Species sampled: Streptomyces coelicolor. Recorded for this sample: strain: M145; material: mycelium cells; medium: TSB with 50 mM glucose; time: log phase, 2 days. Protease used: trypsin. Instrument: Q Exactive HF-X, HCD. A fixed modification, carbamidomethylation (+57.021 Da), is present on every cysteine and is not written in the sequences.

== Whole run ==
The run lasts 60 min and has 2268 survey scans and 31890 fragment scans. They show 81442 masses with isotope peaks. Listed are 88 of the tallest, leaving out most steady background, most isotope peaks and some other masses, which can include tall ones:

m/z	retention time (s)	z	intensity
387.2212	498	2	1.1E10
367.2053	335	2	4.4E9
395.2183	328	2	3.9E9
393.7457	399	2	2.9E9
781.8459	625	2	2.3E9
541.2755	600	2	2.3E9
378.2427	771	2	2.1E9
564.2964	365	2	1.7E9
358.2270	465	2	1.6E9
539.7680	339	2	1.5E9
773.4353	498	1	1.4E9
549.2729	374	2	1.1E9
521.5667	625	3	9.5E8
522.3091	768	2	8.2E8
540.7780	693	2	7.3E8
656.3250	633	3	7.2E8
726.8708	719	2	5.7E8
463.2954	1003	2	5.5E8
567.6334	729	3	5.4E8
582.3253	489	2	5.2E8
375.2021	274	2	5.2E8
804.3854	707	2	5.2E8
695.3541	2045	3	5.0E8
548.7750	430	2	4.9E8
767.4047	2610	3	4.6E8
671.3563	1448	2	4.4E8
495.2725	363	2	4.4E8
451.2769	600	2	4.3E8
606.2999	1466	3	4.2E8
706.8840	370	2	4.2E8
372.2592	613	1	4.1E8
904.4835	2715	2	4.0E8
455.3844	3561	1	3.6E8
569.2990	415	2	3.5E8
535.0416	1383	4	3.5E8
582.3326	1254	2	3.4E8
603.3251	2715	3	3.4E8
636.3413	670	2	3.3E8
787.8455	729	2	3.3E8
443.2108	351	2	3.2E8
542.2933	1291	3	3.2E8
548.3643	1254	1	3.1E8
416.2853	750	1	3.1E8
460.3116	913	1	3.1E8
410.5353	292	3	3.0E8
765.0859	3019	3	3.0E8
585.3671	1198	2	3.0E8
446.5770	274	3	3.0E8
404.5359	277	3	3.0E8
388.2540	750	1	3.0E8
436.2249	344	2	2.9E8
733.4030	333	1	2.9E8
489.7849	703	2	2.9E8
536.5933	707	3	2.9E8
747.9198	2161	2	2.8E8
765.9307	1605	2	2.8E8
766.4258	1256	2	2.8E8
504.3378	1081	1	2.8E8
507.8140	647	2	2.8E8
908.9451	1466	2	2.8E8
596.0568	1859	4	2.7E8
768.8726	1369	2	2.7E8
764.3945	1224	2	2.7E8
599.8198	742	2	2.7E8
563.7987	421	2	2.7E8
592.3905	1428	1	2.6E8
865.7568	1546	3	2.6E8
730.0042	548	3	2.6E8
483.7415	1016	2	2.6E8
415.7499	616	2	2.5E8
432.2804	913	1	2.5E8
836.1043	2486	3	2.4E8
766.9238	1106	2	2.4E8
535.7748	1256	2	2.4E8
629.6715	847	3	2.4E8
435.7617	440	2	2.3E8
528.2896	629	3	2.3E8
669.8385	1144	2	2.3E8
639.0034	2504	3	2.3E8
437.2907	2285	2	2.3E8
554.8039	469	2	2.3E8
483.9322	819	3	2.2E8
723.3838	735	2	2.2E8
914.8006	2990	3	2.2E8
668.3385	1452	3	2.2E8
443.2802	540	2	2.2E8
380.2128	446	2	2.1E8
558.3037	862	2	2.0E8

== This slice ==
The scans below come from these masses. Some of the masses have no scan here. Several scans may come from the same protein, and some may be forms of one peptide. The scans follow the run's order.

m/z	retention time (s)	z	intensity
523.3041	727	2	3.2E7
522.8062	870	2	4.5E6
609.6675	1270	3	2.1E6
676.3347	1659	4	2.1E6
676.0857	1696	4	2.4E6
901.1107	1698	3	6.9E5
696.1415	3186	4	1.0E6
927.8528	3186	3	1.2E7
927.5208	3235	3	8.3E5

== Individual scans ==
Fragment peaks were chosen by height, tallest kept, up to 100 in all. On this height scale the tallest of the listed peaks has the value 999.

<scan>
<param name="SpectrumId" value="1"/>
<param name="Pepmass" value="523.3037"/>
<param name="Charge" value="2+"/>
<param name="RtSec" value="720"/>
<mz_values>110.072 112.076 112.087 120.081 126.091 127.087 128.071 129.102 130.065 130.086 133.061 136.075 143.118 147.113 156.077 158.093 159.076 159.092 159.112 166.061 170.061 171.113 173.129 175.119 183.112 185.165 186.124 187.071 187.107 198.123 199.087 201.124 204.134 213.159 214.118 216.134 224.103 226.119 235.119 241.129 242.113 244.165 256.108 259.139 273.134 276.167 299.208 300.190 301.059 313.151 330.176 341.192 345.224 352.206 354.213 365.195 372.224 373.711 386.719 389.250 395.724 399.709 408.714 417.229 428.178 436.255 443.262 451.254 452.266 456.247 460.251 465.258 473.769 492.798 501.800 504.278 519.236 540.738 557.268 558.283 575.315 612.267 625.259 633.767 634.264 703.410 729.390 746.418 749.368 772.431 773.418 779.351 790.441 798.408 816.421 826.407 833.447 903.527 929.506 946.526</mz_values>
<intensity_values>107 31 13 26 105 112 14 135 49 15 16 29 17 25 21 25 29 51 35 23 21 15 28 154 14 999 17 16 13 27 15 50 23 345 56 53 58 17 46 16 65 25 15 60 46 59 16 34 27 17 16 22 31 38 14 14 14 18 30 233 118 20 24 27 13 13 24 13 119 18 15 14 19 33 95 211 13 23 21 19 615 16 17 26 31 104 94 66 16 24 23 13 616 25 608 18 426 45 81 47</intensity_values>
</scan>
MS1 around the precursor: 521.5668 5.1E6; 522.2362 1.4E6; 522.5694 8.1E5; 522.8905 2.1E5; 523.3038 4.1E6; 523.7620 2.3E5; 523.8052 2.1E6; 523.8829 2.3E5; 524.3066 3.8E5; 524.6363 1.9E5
Sequence: VLSK[Carbamyl]ADLTR
ID confidence: 0.90
Fragment annotation: 175.119 = y1 | 276.167 = y2 | 389.250 = y3 | 504.278 = y4 | 575.315 = y5 | 746.418 = y6 | 373.711 = y6^2 | 833.447 = y7 | 417.229 = y7^2 | 946.526 = y8 | 473.769 = y8^2 | 213.159 = b2 | 300.190 = b3 | 158.093 = y1-NH3 | 259.139 = y2-NH3 | 372.224 = y3-NH3 | 558.283 = y5-NH3 | 729.390 = y6-NH3 | 365.195 = y6-NH3^2 | 816.421 = y7-NH3 | 408.714 = y7-NH3^2 | 929.506 = y8-NH3 | 465.258 = y8-NH3^2 | 185.165 = a2 | 159.076 = internal AD-CO | 173.129 = internal LS-CO | 183.112 = internal LS-H2O | 187.071 = internal AD | 201.124 = internal LS | 330.176 = internal SK[Carbamyl]A | 443.262 = internal LSK[Carbamyl]A | 112.087 = imm(R-NH3)

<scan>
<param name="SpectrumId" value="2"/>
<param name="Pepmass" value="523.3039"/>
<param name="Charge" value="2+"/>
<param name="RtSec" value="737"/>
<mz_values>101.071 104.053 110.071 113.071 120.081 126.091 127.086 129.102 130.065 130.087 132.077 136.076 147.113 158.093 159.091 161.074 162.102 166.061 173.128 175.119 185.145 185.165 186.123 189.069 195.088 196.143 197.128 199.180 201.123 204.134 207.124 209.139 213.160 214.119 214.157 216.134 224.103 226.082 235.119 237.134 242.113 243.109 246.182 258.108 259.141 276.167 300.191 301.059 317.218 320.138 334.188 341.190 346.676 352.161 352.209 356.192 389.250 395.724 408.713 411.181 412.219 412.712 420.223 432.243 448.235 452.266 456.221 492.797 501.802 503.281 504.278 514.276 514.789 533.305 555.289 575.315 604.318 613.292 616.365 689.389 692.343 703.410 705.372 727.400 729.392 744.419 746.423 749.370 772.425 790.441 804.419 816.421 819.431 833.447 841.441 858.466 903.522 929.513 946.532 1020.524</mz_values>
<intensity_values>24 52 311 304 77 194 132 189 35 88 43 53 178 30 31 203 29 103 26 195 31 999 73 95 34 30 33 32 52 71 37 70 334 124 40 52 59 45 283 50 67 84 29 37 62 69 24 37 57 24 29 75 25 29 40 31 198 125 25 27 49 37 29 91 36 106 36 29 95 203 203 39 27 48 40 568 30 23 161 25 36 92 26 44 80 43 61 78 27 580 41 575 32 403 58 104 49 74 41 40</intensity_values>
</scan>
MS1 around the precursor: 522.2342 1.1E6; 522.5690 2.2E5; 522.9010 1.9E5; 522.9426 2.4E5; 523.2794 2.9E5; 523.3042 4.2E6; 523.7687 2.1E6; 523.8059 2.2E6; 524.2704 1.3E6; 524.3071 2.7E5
The same precursor as scan 1 and at about the same time. The peaks in common include that scan's y1, y2, y3, y4, y5, y6, y7 and y8.
Sequence: VLSK[Carbamyl]ADLTR
ID confidence: 0.65
Lower-ranked matches: [Carbamyl]-VLSKADLTR (0.25)
Fragment annotation (best match): 175.119 = y1 | 276.167 = y2 | 389.250 = y3 | 504.278 = y4 | 575.315 = y5 | 746.423 = y6 | 833.447 = y7 | 946.532 = y8 | 213.160 = b2 | 300.191 = b3 | 158.093 = y1-NH3 | 259.141 = y2-NH3 | 729.392 = y6-NH3 | 816.421 = y7-NH3 | 408.713 = y7-NH3^2 | 929.513 = y8-NH3 | 185.165 = a2 | 514.789 = precursor-NH3^2

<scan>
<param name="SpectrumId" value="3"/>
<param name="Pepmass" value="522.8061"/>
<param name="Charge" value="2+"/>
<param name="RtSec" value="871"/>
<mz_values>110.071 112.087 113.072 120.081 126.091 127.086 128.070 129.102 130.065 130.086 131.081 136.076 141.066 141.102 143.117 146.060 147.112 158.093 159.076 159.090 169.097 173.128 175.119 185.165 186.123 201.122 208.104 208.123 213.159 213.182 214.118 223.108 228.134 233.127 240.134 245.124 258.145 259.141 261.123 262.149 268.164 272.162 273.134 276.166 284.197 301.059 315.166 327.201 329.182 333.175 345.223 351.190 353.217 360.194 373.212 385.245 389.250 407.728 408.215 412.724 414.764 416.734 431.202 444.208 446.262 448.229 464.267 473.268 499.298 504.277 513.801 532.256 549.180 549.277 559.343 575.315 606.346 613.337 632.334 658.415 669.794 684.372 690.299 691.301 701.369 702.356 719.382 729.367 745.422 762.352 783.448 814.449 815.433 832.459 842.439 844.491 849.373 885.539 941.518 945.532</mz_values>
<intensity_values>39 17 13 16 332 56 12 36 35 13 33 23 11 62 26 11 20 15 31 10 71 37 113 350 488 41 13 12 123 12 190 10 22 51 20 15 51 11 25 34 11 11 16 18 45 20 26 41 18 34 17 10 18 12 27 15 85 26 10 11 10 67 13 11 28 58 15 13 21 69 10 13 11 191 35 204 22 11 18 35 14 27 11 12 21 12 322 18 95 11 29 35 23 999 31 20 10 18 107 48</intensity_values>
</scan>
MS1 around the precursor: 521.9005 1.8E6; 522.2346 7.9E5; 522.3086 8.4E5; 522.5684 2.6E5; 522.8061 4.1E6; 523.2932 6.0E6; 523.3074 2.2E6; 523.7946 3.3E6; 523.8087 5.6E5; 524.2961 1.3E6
Compared with scan 1, the neutral mass is about 1.00 Da lighter. Shared peaks include scan 1's b2, y1, y2, y3, y4 and y5. Moved by the same mass, divided by the ion's charge: scan 1's y6 to 745.422, y6^2 to 373.212, y7 to 832.459, y7^2 to 416.734, y8 to 945.532.
Sequence: VLSK[Acetyl]ADLTR
ID confidence: 0.99
Fragment annotation: 175.119 = y1 | 276.166 = y2 | 389.250 = y3 | 504.277 = y4 | 575.315 = y5 | 745.422 = y6 | 373.212 = y6^2 | 832.459 = y7 | 416.734 = y7^2 | 945.532 = y8 | 473.268 = y8^2 | 213.159 = b2 | 158.093 = y1-NH3 | 259.141 = y2-NH3 | 814.449 = y7-H2O | 815.433 = y7-NH3 | 407.728 = y7-H2O^2 | 408.215 = y7-NH3^2 | 464.267 = y8-H2O^2 | 185.165 = a2 | 513.801 = precursor-H2O^2 | 173.128 = internal LS-CO | 201.122 = internal LS | 240.134 = internal SK[Acetyl]-H2O | 258.145 = internal SK[Acetyl] | 329.182 = internal SK[Acetyl]A | 444.208 = internal SK[Acetyl]AD | 112.087 = imm(R-NH3) | 126.091 = imm(K(ac)-NH3) | 143.117 = imm(K(ac))

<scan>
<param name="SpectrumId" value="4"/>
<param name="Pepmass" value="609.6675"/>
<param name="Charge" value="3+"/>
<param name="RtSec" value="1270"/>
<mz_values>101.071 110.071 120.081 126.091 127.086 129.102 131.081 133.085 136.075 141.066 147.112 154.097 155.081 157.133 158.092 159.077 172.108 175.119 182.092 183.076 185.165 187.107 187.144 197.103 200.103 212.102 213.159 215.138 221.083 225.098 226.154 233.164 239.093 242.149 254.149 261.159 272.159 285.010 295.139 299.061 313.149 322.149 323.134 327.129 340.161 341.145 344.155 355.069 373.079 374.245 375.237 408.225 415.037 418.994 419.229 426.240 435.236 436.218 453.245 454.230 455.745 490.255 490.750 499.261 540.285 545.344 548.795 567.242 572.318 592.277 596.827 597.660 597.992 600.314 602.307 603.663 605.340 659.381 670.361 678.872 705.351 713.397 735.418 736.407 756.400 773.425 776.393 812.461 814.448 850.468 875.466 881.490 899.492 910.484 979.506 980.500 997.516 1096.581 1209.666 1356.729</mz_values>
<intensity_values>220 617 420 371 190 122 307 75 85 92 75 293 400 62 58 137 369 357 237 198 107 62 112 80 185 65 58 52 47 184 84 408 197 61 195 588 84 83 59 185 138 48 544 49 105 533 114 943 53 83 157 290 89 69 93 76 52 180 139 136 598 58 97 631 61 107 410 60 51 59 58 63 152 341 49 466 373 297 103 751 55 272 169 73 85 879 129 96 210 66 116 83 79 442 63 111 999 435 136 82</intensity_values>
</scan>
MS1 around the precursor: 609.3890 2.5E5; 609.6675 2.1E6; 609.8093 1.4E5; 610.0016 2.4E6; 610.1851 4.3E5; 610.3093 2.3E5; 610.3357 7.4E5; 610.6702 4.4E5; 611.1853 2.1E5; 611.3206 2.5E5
Sequence: QAGTIFLVSHNNK[Acetyl]SIR
ID confidence: 0.99
Fragment annotation: 175.119 = y1 | 375.237 = y3 | 545.344 = y4 | 659.381 = y5 | 773.425 = y6 | 910.484 = y7 | 455.745 = y7^2 | 997.516 = y8 | 499.261 = y8^2 | 1096.581 = y9 | 548.795 = y9^2 | 1209.666 = y10 | 605.340 = y10^2 | 1356.729 = y11 | 678.872 = y11^2 | 735.418 = y12^2 | 814.448 = y14^2 | 200.103 = b2 | 158.092 = y1-NH3 | 756.400 = y6-NH3 | 979.506 = y8-H2O | 490.255 = y8-H2O^2 | 490.750 = y8-NH3^2 | 540.285 = y9-NH3^2 | 596.827 = y10-NH3^2 | 670.361 = y11-NH3^2 | 182.092 = b2-H2O | 183.076 = b2-NH3 | 340.161 = b4-H2O | 341.145 = b4-NH3 | 453.245 = b5-H2O | 454.230 = b5-NH3 | 600.314 = b6-H2O | 713.397 = b7-H2O | 812.461 = b8-H2O | 899.492 = b9-H2O | 101.071 = a1 | 172.108 = a2 | 603.663 = precursor-H2O^3 | 131.081 = internal GT-CO | 141.066 = internal GT-H2O | 159.077 = internal GT | 185.165 = internal LV-CO | 187.107 = internal VS | 187.144 = internal TI-CO | 197.103 = internal SH-CO | 213.159 = internal LV | 215.138 = internal TI | 225.098 = internal SH | 233.164 = internal IF-CO | 254.149 = internal GTI-H2O | 261.159 = internal IF | 272.159 = internal GTI | 374.245 = internal IFL | 419.229 = internal GTIF | 110.071 = imm(H) | 120.081 = imm(F) | 126.091 = imm(K(ac)-NH3)

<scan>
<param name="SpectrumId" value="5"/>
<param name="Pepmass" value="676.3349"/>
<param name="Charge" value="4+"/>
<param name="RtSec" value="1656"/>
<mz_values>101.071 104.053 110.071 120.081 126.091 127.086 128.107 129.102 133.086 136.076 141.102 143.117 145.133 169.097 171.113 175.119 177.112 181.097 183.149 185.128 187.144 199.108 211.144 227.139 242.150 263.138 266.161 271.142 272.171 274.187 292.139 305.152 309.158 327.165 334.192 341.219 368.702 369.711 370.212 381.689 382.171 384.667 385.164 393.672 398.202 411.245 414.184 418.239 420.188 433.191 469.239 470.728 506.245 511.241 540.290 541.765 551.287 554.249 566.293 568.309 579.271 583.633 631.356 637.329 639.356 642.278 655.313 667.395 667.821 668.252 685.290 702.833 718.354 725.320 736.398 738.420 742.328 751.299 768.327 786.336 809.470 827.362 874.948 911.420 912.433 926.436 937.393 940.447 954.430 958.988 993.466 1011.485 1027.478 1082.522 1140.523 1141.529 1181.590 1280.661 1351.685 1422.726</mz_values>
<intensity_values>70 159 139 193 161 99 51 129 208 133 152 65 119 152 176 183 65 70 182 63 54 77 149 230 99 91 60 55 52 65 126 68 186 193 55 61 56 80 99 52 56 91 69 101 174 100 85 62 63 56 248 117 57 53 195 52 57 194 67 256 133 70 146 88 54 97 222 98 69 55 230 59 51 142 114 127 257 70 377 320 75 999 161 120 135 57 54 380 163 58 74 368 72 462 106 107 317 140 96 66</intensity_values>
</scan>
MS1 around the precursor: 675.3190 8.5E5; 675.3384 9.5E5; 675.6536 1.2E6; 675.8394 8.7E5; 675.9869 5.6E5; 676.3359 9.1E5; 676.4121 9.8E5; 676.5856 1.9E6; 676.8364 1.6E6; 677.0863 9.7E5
Sequence: K[Carbamyl]HGGMMTPAPTQAAVVAALGDDEHVR
ID confidence: 0.85
Lower-ranked matches: something else (0.15)
Fragment annotation: 175.119 = y1 | 274.187 = y2 | 411.245 = y3 | 540.290 = y4 | 655.313 = y5 | 827.362 = y7 | 414.184 = y7^2 | 940.447 = y8 | 470.728 = y8^2 | 1011.485 = y9 | 506.245 = y9^2 | 1082.522 = y10 | 541.765 = y10^2 | 1181.590 = y11 | 1280.661 = y12 | 1351.685 = y13 | 1422.726 = y14 | 551.287 = y16^3 | 874.948 = y17^2 | 583.633 = y17^3 | 958.988 = y19^2 | 554.249 = b5 | 685.290 = b6 | 786.336 = b7 | 393.672 = b7^2 | 954.430 = b9 | 993.466 = y9-H2O | 292.139 = b2-NH3 | 768.327 = b7-H2O | 384.667 = b7-H2O^2 | 433.191 = b8-H2O^2 | 937.393 = b9-NH3 | 702.833 = b14-H2O^2 | 926.436 = a9 | 141.102 = internal PA-CO | 143.117 = internal AV-CO | 169.097 = internal PA | 171.113 = internal AV | 181.097 = internal TP-H2O | 185.128 = internal AL | 199.108 = internal TP | 242.150 = internal AAV | 271.142 = internal QAA | 309.158 = internal PTQ-H2O | 327.165 = internal PTQ | 341.219 = internal AAVV | 398.202 = internal APTQ | 469.239 = internal PTQAA | 566.293 = internal PAPTQA | 568.309 = internal PTQAAV | 101.071 = imm(Q) | 104.053 = imm(M) | 110.071 = imm(H)

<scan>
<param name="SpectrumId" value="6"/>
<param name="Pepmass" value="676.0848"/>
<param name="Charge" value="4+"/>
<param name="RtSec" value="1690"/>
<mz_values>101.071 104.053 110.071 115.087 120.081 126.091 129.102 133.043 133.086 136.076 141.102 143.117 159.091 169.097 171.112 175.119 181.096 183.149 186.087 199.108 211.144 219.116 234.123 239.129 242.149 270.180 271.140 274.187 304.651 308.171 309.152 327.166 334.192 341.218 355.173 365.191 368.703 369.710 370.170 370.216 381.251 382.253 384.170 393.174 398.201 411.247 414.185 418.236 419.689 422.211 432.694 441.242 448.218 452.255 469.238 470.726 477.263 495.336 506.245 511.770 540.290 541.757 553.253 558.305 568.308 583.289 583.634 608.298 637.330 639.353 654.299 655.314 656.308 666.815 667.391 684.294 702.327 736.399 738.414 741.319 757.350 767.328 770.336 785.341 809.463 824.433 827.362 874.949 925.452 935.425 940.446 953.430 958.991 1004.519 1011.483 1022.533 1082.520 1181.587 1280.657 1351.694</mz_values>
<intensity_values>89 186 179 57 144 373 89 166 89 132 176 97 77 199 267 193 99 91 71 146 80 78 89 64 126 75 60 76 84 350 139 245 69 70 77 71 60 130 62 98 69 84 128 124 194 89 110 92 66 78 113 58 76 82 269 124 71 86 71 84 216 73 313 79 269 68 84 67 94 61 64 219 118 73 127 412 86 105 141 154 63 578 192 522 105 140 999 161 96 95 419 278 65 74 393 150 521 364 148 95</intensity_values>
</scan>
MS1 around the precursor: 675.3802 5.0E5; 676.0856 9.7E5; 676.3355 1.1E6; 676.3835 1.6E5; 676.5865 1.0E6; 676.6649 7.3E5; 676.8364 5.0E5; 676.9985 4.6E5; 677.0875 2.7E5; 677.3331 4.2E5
Against scan 5, this peptide measures about 1.00 Da lighter. The peaks in common include that scan's y9^2, y10, y11, y12, y13, y17^2, y17^3 and y19^2. Shifted by that mass, divided by the ion's charge: that scan's b5 to 553.253, b6 to 684.294, b7 to 785.341, b7^2 to 393.174, b9 to 953.430.
Sequence: K[Acetyl]HGGMMTPAPTQAAVVAALGDDEHVR
ID confidence: 0.99
Fragment annotation: 175.119 = y1 | 274.187 = y2 | 411.247 = y3 | 540.290 = y4 | 655.314 = y5 | 770.336 = y6 | 827.362 = y7 | 414.185 = y7^2 | 940.446 = y8 | 470.726 = y8^2 | 1011.483 = y9 | 506.245 = y9^2 | 1082.520 = y10 | 1181.587 = y11 | 1280.657 = y12 | 1351.694 = y13 | 874.949 = y17^2 | 583.634 = y17^3 | 958.991 = y19^2 | 308.171 = b2 | 365.191 = b3 | 422.211 = b4 | 553.253 = b5 | 684.294 = b6 | 785.341 = b7 | 393.174 = b7^2 | 953.430 = b9 | 767.328 = b7-H2O | 384.170 = b7-H2O^2 | 432.694 = b8-H2O^2 | 935.425 = b9-H2O | 666.815 = b13-H2O^2 | 702.327 = b14-H2O^2 | 143.117 = a1 | 757.350 = a7 | 141.102 = internal PA-CO | 169.097 = internal PA | 171.112 = internal AV | 181.096 = internal TP-H2O | 199.108 = internal TP | 242.149 = internal AAV | 270.180 = internal AVV | 271.140 = internal QAA | 327.166 = internal PTQ | 341.218 = internal AAVV | 398.201 = internal APTQ | 469.238 = internal PTQAA | 568.308 = internal PTQAAV | 101.071 = imm(Q) | 104.053 = imm(M) | 110.071 = imm(H) | 126.091 = imm(K(ac)-NH3)

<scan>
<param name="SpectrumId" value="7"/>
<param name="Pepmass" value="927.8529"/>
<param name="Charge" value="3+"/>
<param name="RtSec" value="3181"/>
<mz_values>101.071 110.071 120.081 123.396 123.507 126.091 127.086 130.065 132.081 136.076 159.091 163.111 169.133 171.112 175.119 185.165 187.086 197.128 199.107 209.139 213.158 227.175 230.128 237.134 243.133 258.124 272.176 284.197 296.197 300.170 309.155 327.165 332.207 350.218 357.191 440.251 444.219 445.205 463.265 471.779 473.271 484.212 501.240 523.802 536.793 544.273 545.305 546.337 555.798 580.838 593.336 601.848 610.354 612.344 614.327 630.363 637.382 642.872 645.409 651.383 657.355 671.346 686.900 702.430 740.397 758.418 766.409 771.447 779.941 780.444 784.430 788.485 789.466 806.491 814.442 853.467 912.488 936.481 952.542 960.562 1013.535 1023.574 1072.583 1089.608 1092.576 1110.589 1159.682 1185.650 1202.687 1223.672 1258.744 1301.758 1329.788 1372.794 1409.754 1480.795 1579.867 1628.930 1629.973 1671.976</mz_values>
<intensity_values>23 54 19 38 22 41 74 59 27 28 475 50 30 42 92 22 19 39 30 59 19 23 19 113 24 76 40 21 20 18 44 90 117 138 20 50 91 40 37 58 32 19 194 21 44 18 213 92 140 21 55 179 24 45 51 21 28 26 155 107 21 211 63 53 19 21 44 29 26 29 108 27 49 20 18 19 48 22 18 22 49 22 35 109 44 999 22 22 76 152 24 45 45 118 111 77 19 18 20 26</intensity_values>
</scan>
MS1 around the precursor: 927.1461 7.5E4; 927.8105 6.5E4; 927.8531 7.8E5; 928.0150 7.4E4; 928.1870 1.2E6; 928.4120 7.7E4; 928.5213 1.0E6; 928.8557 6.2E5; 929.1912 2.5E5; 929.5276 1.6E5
Sequence: HVLPVVGSK[Carbamyl]ELVAWLPTQLGLGPGDR
ID confidence: 0.90
Fragment annotation: 175.119 = y1 | 444.219 = y4 | 501.240 = y5 | 614.327 = y6 | 671.346 = y7 | 784.430 = y8 | 912.488 = y9 | 1013.535 = y10 | 1110.589 = y11 | 555.798 = y11^2 | 1223.672 = y12 | 612.344 = y12^2 | 1409.754 = y13 | 1480.795 = y14 | 1579.867 = y15 | 237.134 = b2 | 350.218 = b3 | 546.337 = b5 | 645.409 = b6 | 702.430 = b7 | 789.466 = b8 | 960.562 = b9 | 1089.608 = b10 | 545.305 = b10^2 | 1202.687 = b11 | 601.848 = b11^2 | 1301.758 = b12 | 651.383 = b12^2 | 1372.794 = b13 | 686.900 = b13^2 | 779.941 = b14^2 | 484.212 = y5-NH3 | 1092.576 = y11-H2O | 332.207 = b3-H2O | 771.447 = b8-H2O | 471.779 = b9-H2O^2 | 1072.583 = b10-NH3 | 536.793 = b10-NH3^2 | 593.336 = b11-NH3^2 | 642.872 = b12-NH3^2 | 209.139 = a2 | 169.133 = internal PV-CO | 171.112 = internal VA | 185.165 = internal VL-CO | 197.128 = internal PV | 199.107 = internal PT | 213.158 = internal VL | 230.128 = internal AW-CO | 243.133 = internal EL | 258.124 = internal AW | 272.176 = internal WL-CO | 284.197 = internal LVA | 296.197 = internal PVV | 300.170 = internal WL | 309.155 = internal PTQ-H2O | 327.165 = internal PTQ | 357.191 = internal VAW | 440.251 = internal LPTQ | 445.205 = internal GSK[Carbamyl]E | 610.354 = internal PTQLGL | 101.071 = imm(Q) | 110.071 = imm(H) | 159.091 = imm(W) | 780.444 = b14^2 iso1

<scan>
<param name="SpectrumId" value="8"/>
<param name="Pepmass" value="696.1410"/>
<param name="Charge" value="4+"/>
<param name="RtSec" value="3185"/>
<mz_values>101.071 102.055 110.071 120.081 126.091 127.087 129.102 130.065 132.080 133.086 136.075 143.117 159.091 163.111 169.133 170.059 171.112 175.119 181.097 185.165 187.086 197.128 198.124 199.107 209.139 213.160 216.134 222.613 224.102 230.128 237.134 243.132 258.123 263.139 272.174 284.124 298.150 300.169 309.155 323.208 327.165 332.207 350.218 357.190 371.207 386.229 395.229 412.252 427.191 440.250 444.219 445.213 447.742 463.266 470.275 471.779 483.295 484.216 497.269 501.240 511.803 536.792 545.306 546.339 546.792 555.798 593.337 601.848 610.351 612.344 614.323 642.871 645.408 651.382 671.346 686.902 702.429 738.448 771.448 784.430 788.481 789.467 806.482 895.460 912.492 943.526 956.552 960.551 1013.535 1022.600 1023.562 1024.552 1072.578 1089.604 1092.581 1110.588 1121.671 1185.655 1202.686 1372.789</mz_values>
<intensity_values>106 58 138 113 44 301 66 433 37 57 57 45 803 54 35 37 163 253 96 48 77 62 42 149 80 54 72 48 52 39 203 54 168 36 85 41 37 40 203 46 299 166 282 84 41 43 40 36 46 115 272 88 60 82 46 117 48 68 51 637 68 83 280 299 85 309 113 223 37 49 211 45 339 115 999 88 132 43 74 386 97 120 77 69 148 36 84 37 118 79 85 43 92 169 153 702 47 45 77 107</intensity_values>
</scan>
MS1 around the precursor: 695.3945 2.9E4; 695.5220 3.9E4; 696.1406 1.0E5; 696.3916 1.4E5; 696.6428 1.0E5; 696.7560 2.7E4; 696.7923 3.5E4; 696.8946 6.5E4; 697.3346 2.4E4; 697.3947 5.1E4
The same neutral mass as scan 7, in a different charge state and at about the same time. Recurring here: that scan's y6, y7, y8, y9, y10, y11, y11^2 and y12^2.
Sequence: HVLPVVGSK[Carbamyl]ELVAWLPTQLGLGPGDR
ID confidence: 0.90
Fragment annotation: 175.119 = y1 | 444.219 = y4 | 222.613 = y4^2 | 501.240 = y5 | 614.323 = y6 | 671.346 = y7 | 784.430 = y8 | 912.492 = y9 | 1013.535 = y10 | 1110.588 = y11 | 555.798 = y11^2 | 612.344 = y12^2 | 237.134 = b2 | 350.218 = b3 | 546.339 = b5 | 645.408 = b6 | 323.208 = b6^2 | 702.429 = b7 | 789.467 = b8 | 1089.604 = b10 | 545.306 = b10^2 | 1202.686 = b11 | 601.848 = b11^2 | 651.382 = b12^2 | 1372.789 = b13 | 686.902 = b13^2 | 427.191 = y4-NH3 | 484.216 = y5-NH3 | 895.460 = y9-NH3 | 447.742 = y9-H2O^2 | 1092.581 = y11-H2O | 546.792 = y11-H2O^2 | 332.207 = b3-H2O | 771.448 = b8-H2O | 386.229 = b8-H2O^2 | 943.526 = b9-NH3 | 471.779 = b9-H2O^2 | 1072.578 = b10-NH3 | 536.792 = b10-NH3^2 | 1185.655 = b11-NH3 | 593.337 = b11-NH3^2 | 642.871 = b12-NH3^2 | 209.139 = a2 | 143.117 = internal VA-CO | 169.133 = internal PV-CO | 171.112 = internal VA | 181.097 = internal PT-H2O | 185.165 = internal VL-CO | 197.128 = internal PV | 199.107 = internal PT | 213.160 = internal VL | 230.128 = internal AW-CO | 243.132 = internal EL | 258.123 = internal AW | 272.174 = internal WL-CO | 300.169 = internal WL | 309.155 = internal PTQ-H2O | 327.165 = internal PTQ | 357.190 = internal VAW | 371.207 = internal AWL | 412.252 = internal QLGL | 440.250 = internal LPTQ | 470.275 = internal LVAW | 497.269 = internal PTQLG | 610.351 = internal PTQLGL | 101.071 = imm(Q) | 102.055 = imm(E) | 110.071 = imm(H) | 159.091 = imm(W)

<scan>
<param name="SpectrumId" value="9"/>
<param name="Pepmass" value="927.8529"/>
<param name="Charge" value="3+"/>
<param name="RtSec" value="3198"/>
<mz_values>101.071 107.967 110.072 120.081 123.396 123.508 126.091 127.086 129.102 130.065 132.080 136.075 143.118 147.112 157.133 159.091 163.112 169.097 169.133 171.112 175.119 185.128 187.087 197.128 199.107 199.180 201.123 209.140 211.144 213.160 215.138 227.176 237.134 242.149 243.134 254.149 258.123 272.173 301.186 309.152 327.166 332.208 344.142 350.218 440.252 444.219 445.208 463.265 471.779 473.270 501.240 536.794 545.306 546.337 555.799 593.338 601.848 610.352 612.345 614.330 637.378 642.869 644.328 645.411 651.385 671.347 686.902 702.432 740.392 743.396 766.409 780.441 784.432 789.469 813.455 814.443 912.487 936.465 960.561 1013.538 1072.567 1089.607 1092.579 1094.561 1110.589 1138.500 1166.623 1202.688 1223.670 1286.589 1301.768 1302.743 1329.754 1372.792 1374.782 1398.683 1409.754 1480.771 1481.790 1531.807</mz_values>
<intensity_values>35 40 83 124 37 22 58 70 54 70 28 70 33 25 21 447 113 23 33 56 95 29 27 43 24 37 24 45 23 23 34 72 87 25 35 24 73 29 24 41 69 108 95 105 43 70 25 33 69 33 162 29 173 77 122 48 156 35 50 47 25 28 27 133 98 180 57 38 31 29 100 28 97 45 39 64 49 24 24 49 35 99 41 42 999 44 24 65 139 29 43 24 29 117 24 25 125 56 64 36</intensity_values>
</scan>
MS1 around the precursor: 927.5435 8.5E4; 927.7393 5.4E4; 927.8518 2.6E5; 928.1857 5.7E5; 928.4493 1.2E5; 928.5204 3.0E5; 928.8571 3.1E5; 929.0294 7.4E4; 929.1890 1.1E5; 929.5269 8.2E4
Same precursor as scan 7 and at about the same time. Shared peaks include scan 7's y9, y10, y11, y11^2, y12, y12^2, y13 and y14.
Sequence: HVLPVVGSK[Carbamyl]ELVAWLPTQLGLGPGDR
ID confidence: 0.90
Fragment annotation: 175.119 = y1 | 444.219 = y4 | 501.240 = y5 | 614.330 = y6 | 671.347 = y7 | 784.432 = y8 | 912.487 = y9 | 1013.538 = y10 | 1110.589 = y11 | 555.799 = y11^2 | 1223.670 = y12 | 612.345 = y12^2 | 1409.754 = y13 | 1480.771 = y14 | 237.134 = b2 | 350.218 = b3 | 546.337 = b5 | 645.411 = b6 | 702.432 = b7 | 789.469 = b8 | 960.561 = b9 | 1089.607 = b10 | 545.306 = b10^2 | 1202.688 = b11 | 601.848 = b11^2 | 1301.768 = b12 | 651.385 = b12^2 | 1372.792 = b13 | 686.902 = b13^2 | 327.166 = y7-H2O^2 | 766.409 = y8-H2O | 1092.579 = y11-H2O | 332.208 = b3-H2O | 215.138 = b4-H2O^2 | 471.779 = b9-H2O^2 | 1072.567 = b10-NH3 | 536.794 = b10-NH3^2 | 593.338 = b11-NH3^2 | 642.869 = b12-NH3^2 | 209.140 = a2 | 143.118 = internal VA-CO | 169.133 = internal PV-CO | 171.112 = internal VA | 197.128 = internal PV | 199.107 = internal PT | 211.144 = internal LP | 213.160 = internal VL | 242.149 = internal QL | 243.134 = internal EL | 258.123 = internal AW | 440.252 = internal LPTQ | 445.208 = internal GSK[Carbamyl]E | 610.352 = internal PTQLGL | 101.071 = imm(Q) | 110.072 = imm(H) | 159.091 = imm(W)

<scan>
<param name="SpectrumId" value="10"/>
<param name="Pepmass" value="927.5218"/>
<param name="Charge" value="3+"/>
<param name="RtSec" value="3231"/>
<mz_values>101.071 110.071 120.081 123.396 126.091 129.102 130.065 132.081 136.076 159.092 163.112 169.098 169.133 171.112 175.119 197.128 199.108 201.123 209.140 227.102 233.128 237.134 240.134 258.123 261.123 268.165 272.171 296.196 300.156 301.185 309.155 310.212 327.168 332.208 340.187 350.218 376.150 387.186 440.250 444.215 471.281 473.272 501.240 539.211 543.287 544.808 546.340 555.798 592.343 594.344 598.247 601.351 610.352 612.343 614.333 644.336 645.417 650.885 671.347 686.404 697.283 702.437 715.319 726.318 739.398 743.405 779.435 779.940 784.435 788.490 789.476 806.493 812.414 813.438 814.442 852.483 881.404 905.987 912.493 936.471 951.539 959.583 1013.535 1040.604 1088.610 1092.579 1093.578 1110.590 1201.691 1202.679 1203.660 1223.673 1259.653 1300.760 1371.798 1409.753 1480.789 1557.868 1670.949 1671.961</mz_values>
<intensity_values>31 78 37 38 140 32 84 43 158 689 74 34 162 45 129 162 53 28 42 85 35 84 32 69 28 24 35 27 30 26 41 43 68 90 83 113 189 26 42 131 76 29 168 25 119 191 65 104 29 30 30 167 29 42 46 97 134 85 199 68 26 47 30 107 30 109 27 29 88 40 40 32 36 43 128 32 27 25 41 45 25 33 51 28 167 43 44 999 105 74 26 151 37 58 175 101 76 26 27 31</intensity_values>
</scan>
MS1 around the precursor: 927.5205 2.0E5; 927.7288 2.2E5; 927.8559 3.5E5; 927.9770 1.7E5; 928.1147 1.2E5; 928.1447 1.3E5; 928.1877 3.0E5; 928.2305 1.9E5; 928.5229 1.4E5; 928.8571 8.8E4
Against scan 8, this peptide measures about 0.99 Da lighter. Recurring here: that scan's y6, y7, y8, y9, y10, y11, y11^2 and y12^2. Moved by the same mass, divided by the ion's charge: scan 8's b10 to 1088.610, b10^2 to 544.808, b11 to 1201.691, b11^2 to 601.351, b12^2 to 650.885.
Sequence: HVLPVVGSK[Acetyl]ELVAWLPTQLGLGPGDR
ID confidence: 0.99
Fragment annotation: 175.119 = y1 | 444.215 = y4 | 501.240 = y5 | 614.333 = y6 | 671.347 = y7 | 784.435 = y8 | 912.493 = y9 | 1013.535 = y10 | 1110.590 = y11 | 555.798 = y11^2 | 1223.673 = y12 | 612.343 = y12^2 | 1409.753 = y13 | 1480.789 = y14 | 237.134 = b2 | 350.218 = b3 | 546.340 = b5 | 702.437 = b7 | 1088.610 = b10 | 544.808 = b10^2 | 1201.691 = b11 | 601.351 = b11^2 | 1300.760 = b12 | 650.885 = b12^2 | 1371.798 = b13 | 686.404 = b13^2 | 1557.868 = b14 | 779.435 = b14^2 | 1670.949 = b15 | 327.168 = y7-H2O^2 | 1092.579 = y11-H2O | 332.208 = b3-H2O | 471.281 = b9-H2O^2 | 592.343 = b11-H2O^2 | 209.140 = a2 | 169.133 = internal PV-CO | 171.112 = internal VA | 197.128 = internal PV | 199.108 = internal PT | 258.123 = internal AW | 268.165 = internal LGP | 296.196 = internal PVV | 300.156 = internal K[Acetyl]E | 310.212 = internal VLP | 387.186 = internal SK[Acetyl]E | 440.250 = internal LPTQ | 610.352 = internal PVVGSK[Acetyl] | 101.071 = imm(Q) | 110.071 = imm(H) | 126.091 = imm(K(ac)-NH3) | 159.092 = imm(W) | 779.940 = b14^2 iso1 | 1093.578 = y11-H2O iso1 | 1671.961 = b15 iso1

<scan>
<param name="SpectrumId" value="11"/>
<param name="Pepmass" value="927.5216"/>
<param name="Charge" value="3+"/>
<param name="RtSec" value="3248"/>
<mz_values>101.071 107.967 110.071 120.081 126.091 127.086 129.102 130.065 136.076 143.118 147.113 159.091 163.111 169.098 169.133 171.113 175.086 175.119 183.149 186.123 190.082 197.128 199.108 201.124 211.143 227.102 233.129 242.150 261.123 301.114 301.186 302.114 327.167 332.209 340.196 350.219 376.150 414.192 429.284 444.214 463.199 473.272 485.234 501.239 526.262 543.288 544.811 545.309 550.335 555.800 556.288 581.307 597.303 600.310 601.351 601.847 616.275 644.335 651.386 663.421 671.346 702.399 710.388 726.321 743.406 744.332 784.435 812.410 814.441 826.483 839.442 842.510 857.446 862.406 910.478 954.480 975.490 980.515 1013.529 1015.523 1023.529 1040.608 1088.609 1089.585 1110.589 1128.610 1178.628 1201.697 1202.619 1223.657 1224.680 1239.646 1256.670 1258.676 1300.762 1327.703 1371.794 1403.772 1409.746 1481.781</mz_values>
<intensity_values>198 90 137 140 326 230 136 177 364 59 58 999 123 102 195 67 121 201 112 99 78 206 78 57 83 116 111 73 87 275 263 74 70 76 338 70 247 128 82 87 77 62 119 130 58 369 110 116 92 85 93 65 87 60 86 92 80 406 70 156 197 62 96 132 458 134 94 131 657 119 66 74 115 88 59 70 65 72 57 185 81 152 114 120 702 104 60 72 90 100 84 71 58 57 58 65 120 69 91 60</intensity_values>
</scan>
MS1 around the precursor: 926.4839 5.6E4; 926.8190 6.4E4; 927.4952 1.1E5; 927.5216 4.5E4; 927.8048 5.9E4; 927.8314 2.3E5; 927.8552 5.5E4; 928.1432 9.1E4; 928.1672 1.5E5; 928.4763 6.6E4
Same precursor as scan 10 and at about the same time. The peaks in common include that scan's y5, y7, y8, y10, y11, y11^2, y12 and y13.
Sequence: HVLPVVGSK[Acetyl]ELVAWLPTQLGLGPGDR
ID confidence: 0.99
Fragment annotation: 175.119 = y1 | 444.214 = y4 | 501.239 = y5 | 671.346 = y7 | 784.435 = y8 | 1013.529 = y10 | 1110.589 = y11 | 555.800 = y11^2 | 1223.657 = y12 | 1409.746 = y13 | 350.219 = b3 | 1088.609 = b10 | 544.811 = b10^2 | 1201.697 = b11 | 601.351 = b11^2 | 1300.762 = b12 | 1371.794 = b13 | 597.303 = y6-NH3 | 327.167 = y7-H2O^2 | 332.209 = b3-H2O | 101.071 = imm(Q) | 110.071 = imm(H) | 126.091 = imm(K(ac)-NH3) | 143.118 = imm(K(ac)) | 159.091 = imm(W) | 545.309 = b10^2 iso1

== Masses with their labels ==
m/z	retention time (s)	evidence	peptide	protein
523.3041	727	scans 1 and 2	VLSK[Carbamyl]ADLTR	Aminotransferase (Q9F334)
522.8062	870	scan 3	VLSK[Acetyl]ADLTR	Aminotransferase (Q9F334)
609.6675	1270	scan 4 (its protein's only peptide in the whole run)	QAGTIFLVSHNNK[Acetyl]SIR	ABC transporter ATP-binding component (Q9X7V3) (rests on one peptide)
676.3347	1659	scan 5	K[Carbamyl]HGGMMTPAPTQAAVVAALGDDEHVR	Aminotransferase (Q9F334)
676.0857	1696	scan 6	K[Acetyl]HGGMMTPAPTQAAVVAALGDDEHVR	Aminotransferase (Q9F334)
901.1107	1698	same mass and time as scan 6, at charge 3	K[Acetyl]HGGMMTPAPTQAAVVAALGDDEHVR	Aminotransferase (Q9F334)
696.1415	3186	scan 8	HVLPVVGSK[Carbamyl]ELVAWLPTQLGLGPGDR	Aminotransferase (Q9F334)
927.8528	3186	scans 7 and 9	HVLPVVGSK[Carbamyl]ELVAWLPTQLGLGPGDR	Aminotransferase (Q9F334)
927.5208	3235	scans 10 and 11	HVLPVVGSK[Acetyl]ELVAWLPTQLGLGPGDR	Aminotransferase (Q9F334)

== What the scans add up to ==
- Scans 1, 2, 3, 5, 6, 7, 8, 9, 10 and 11: 3 peptides of Aminotransferase (SCO5136, Q9F334). These scans cover residues 89-114, 165-173 and 251-276 of its 365 residues.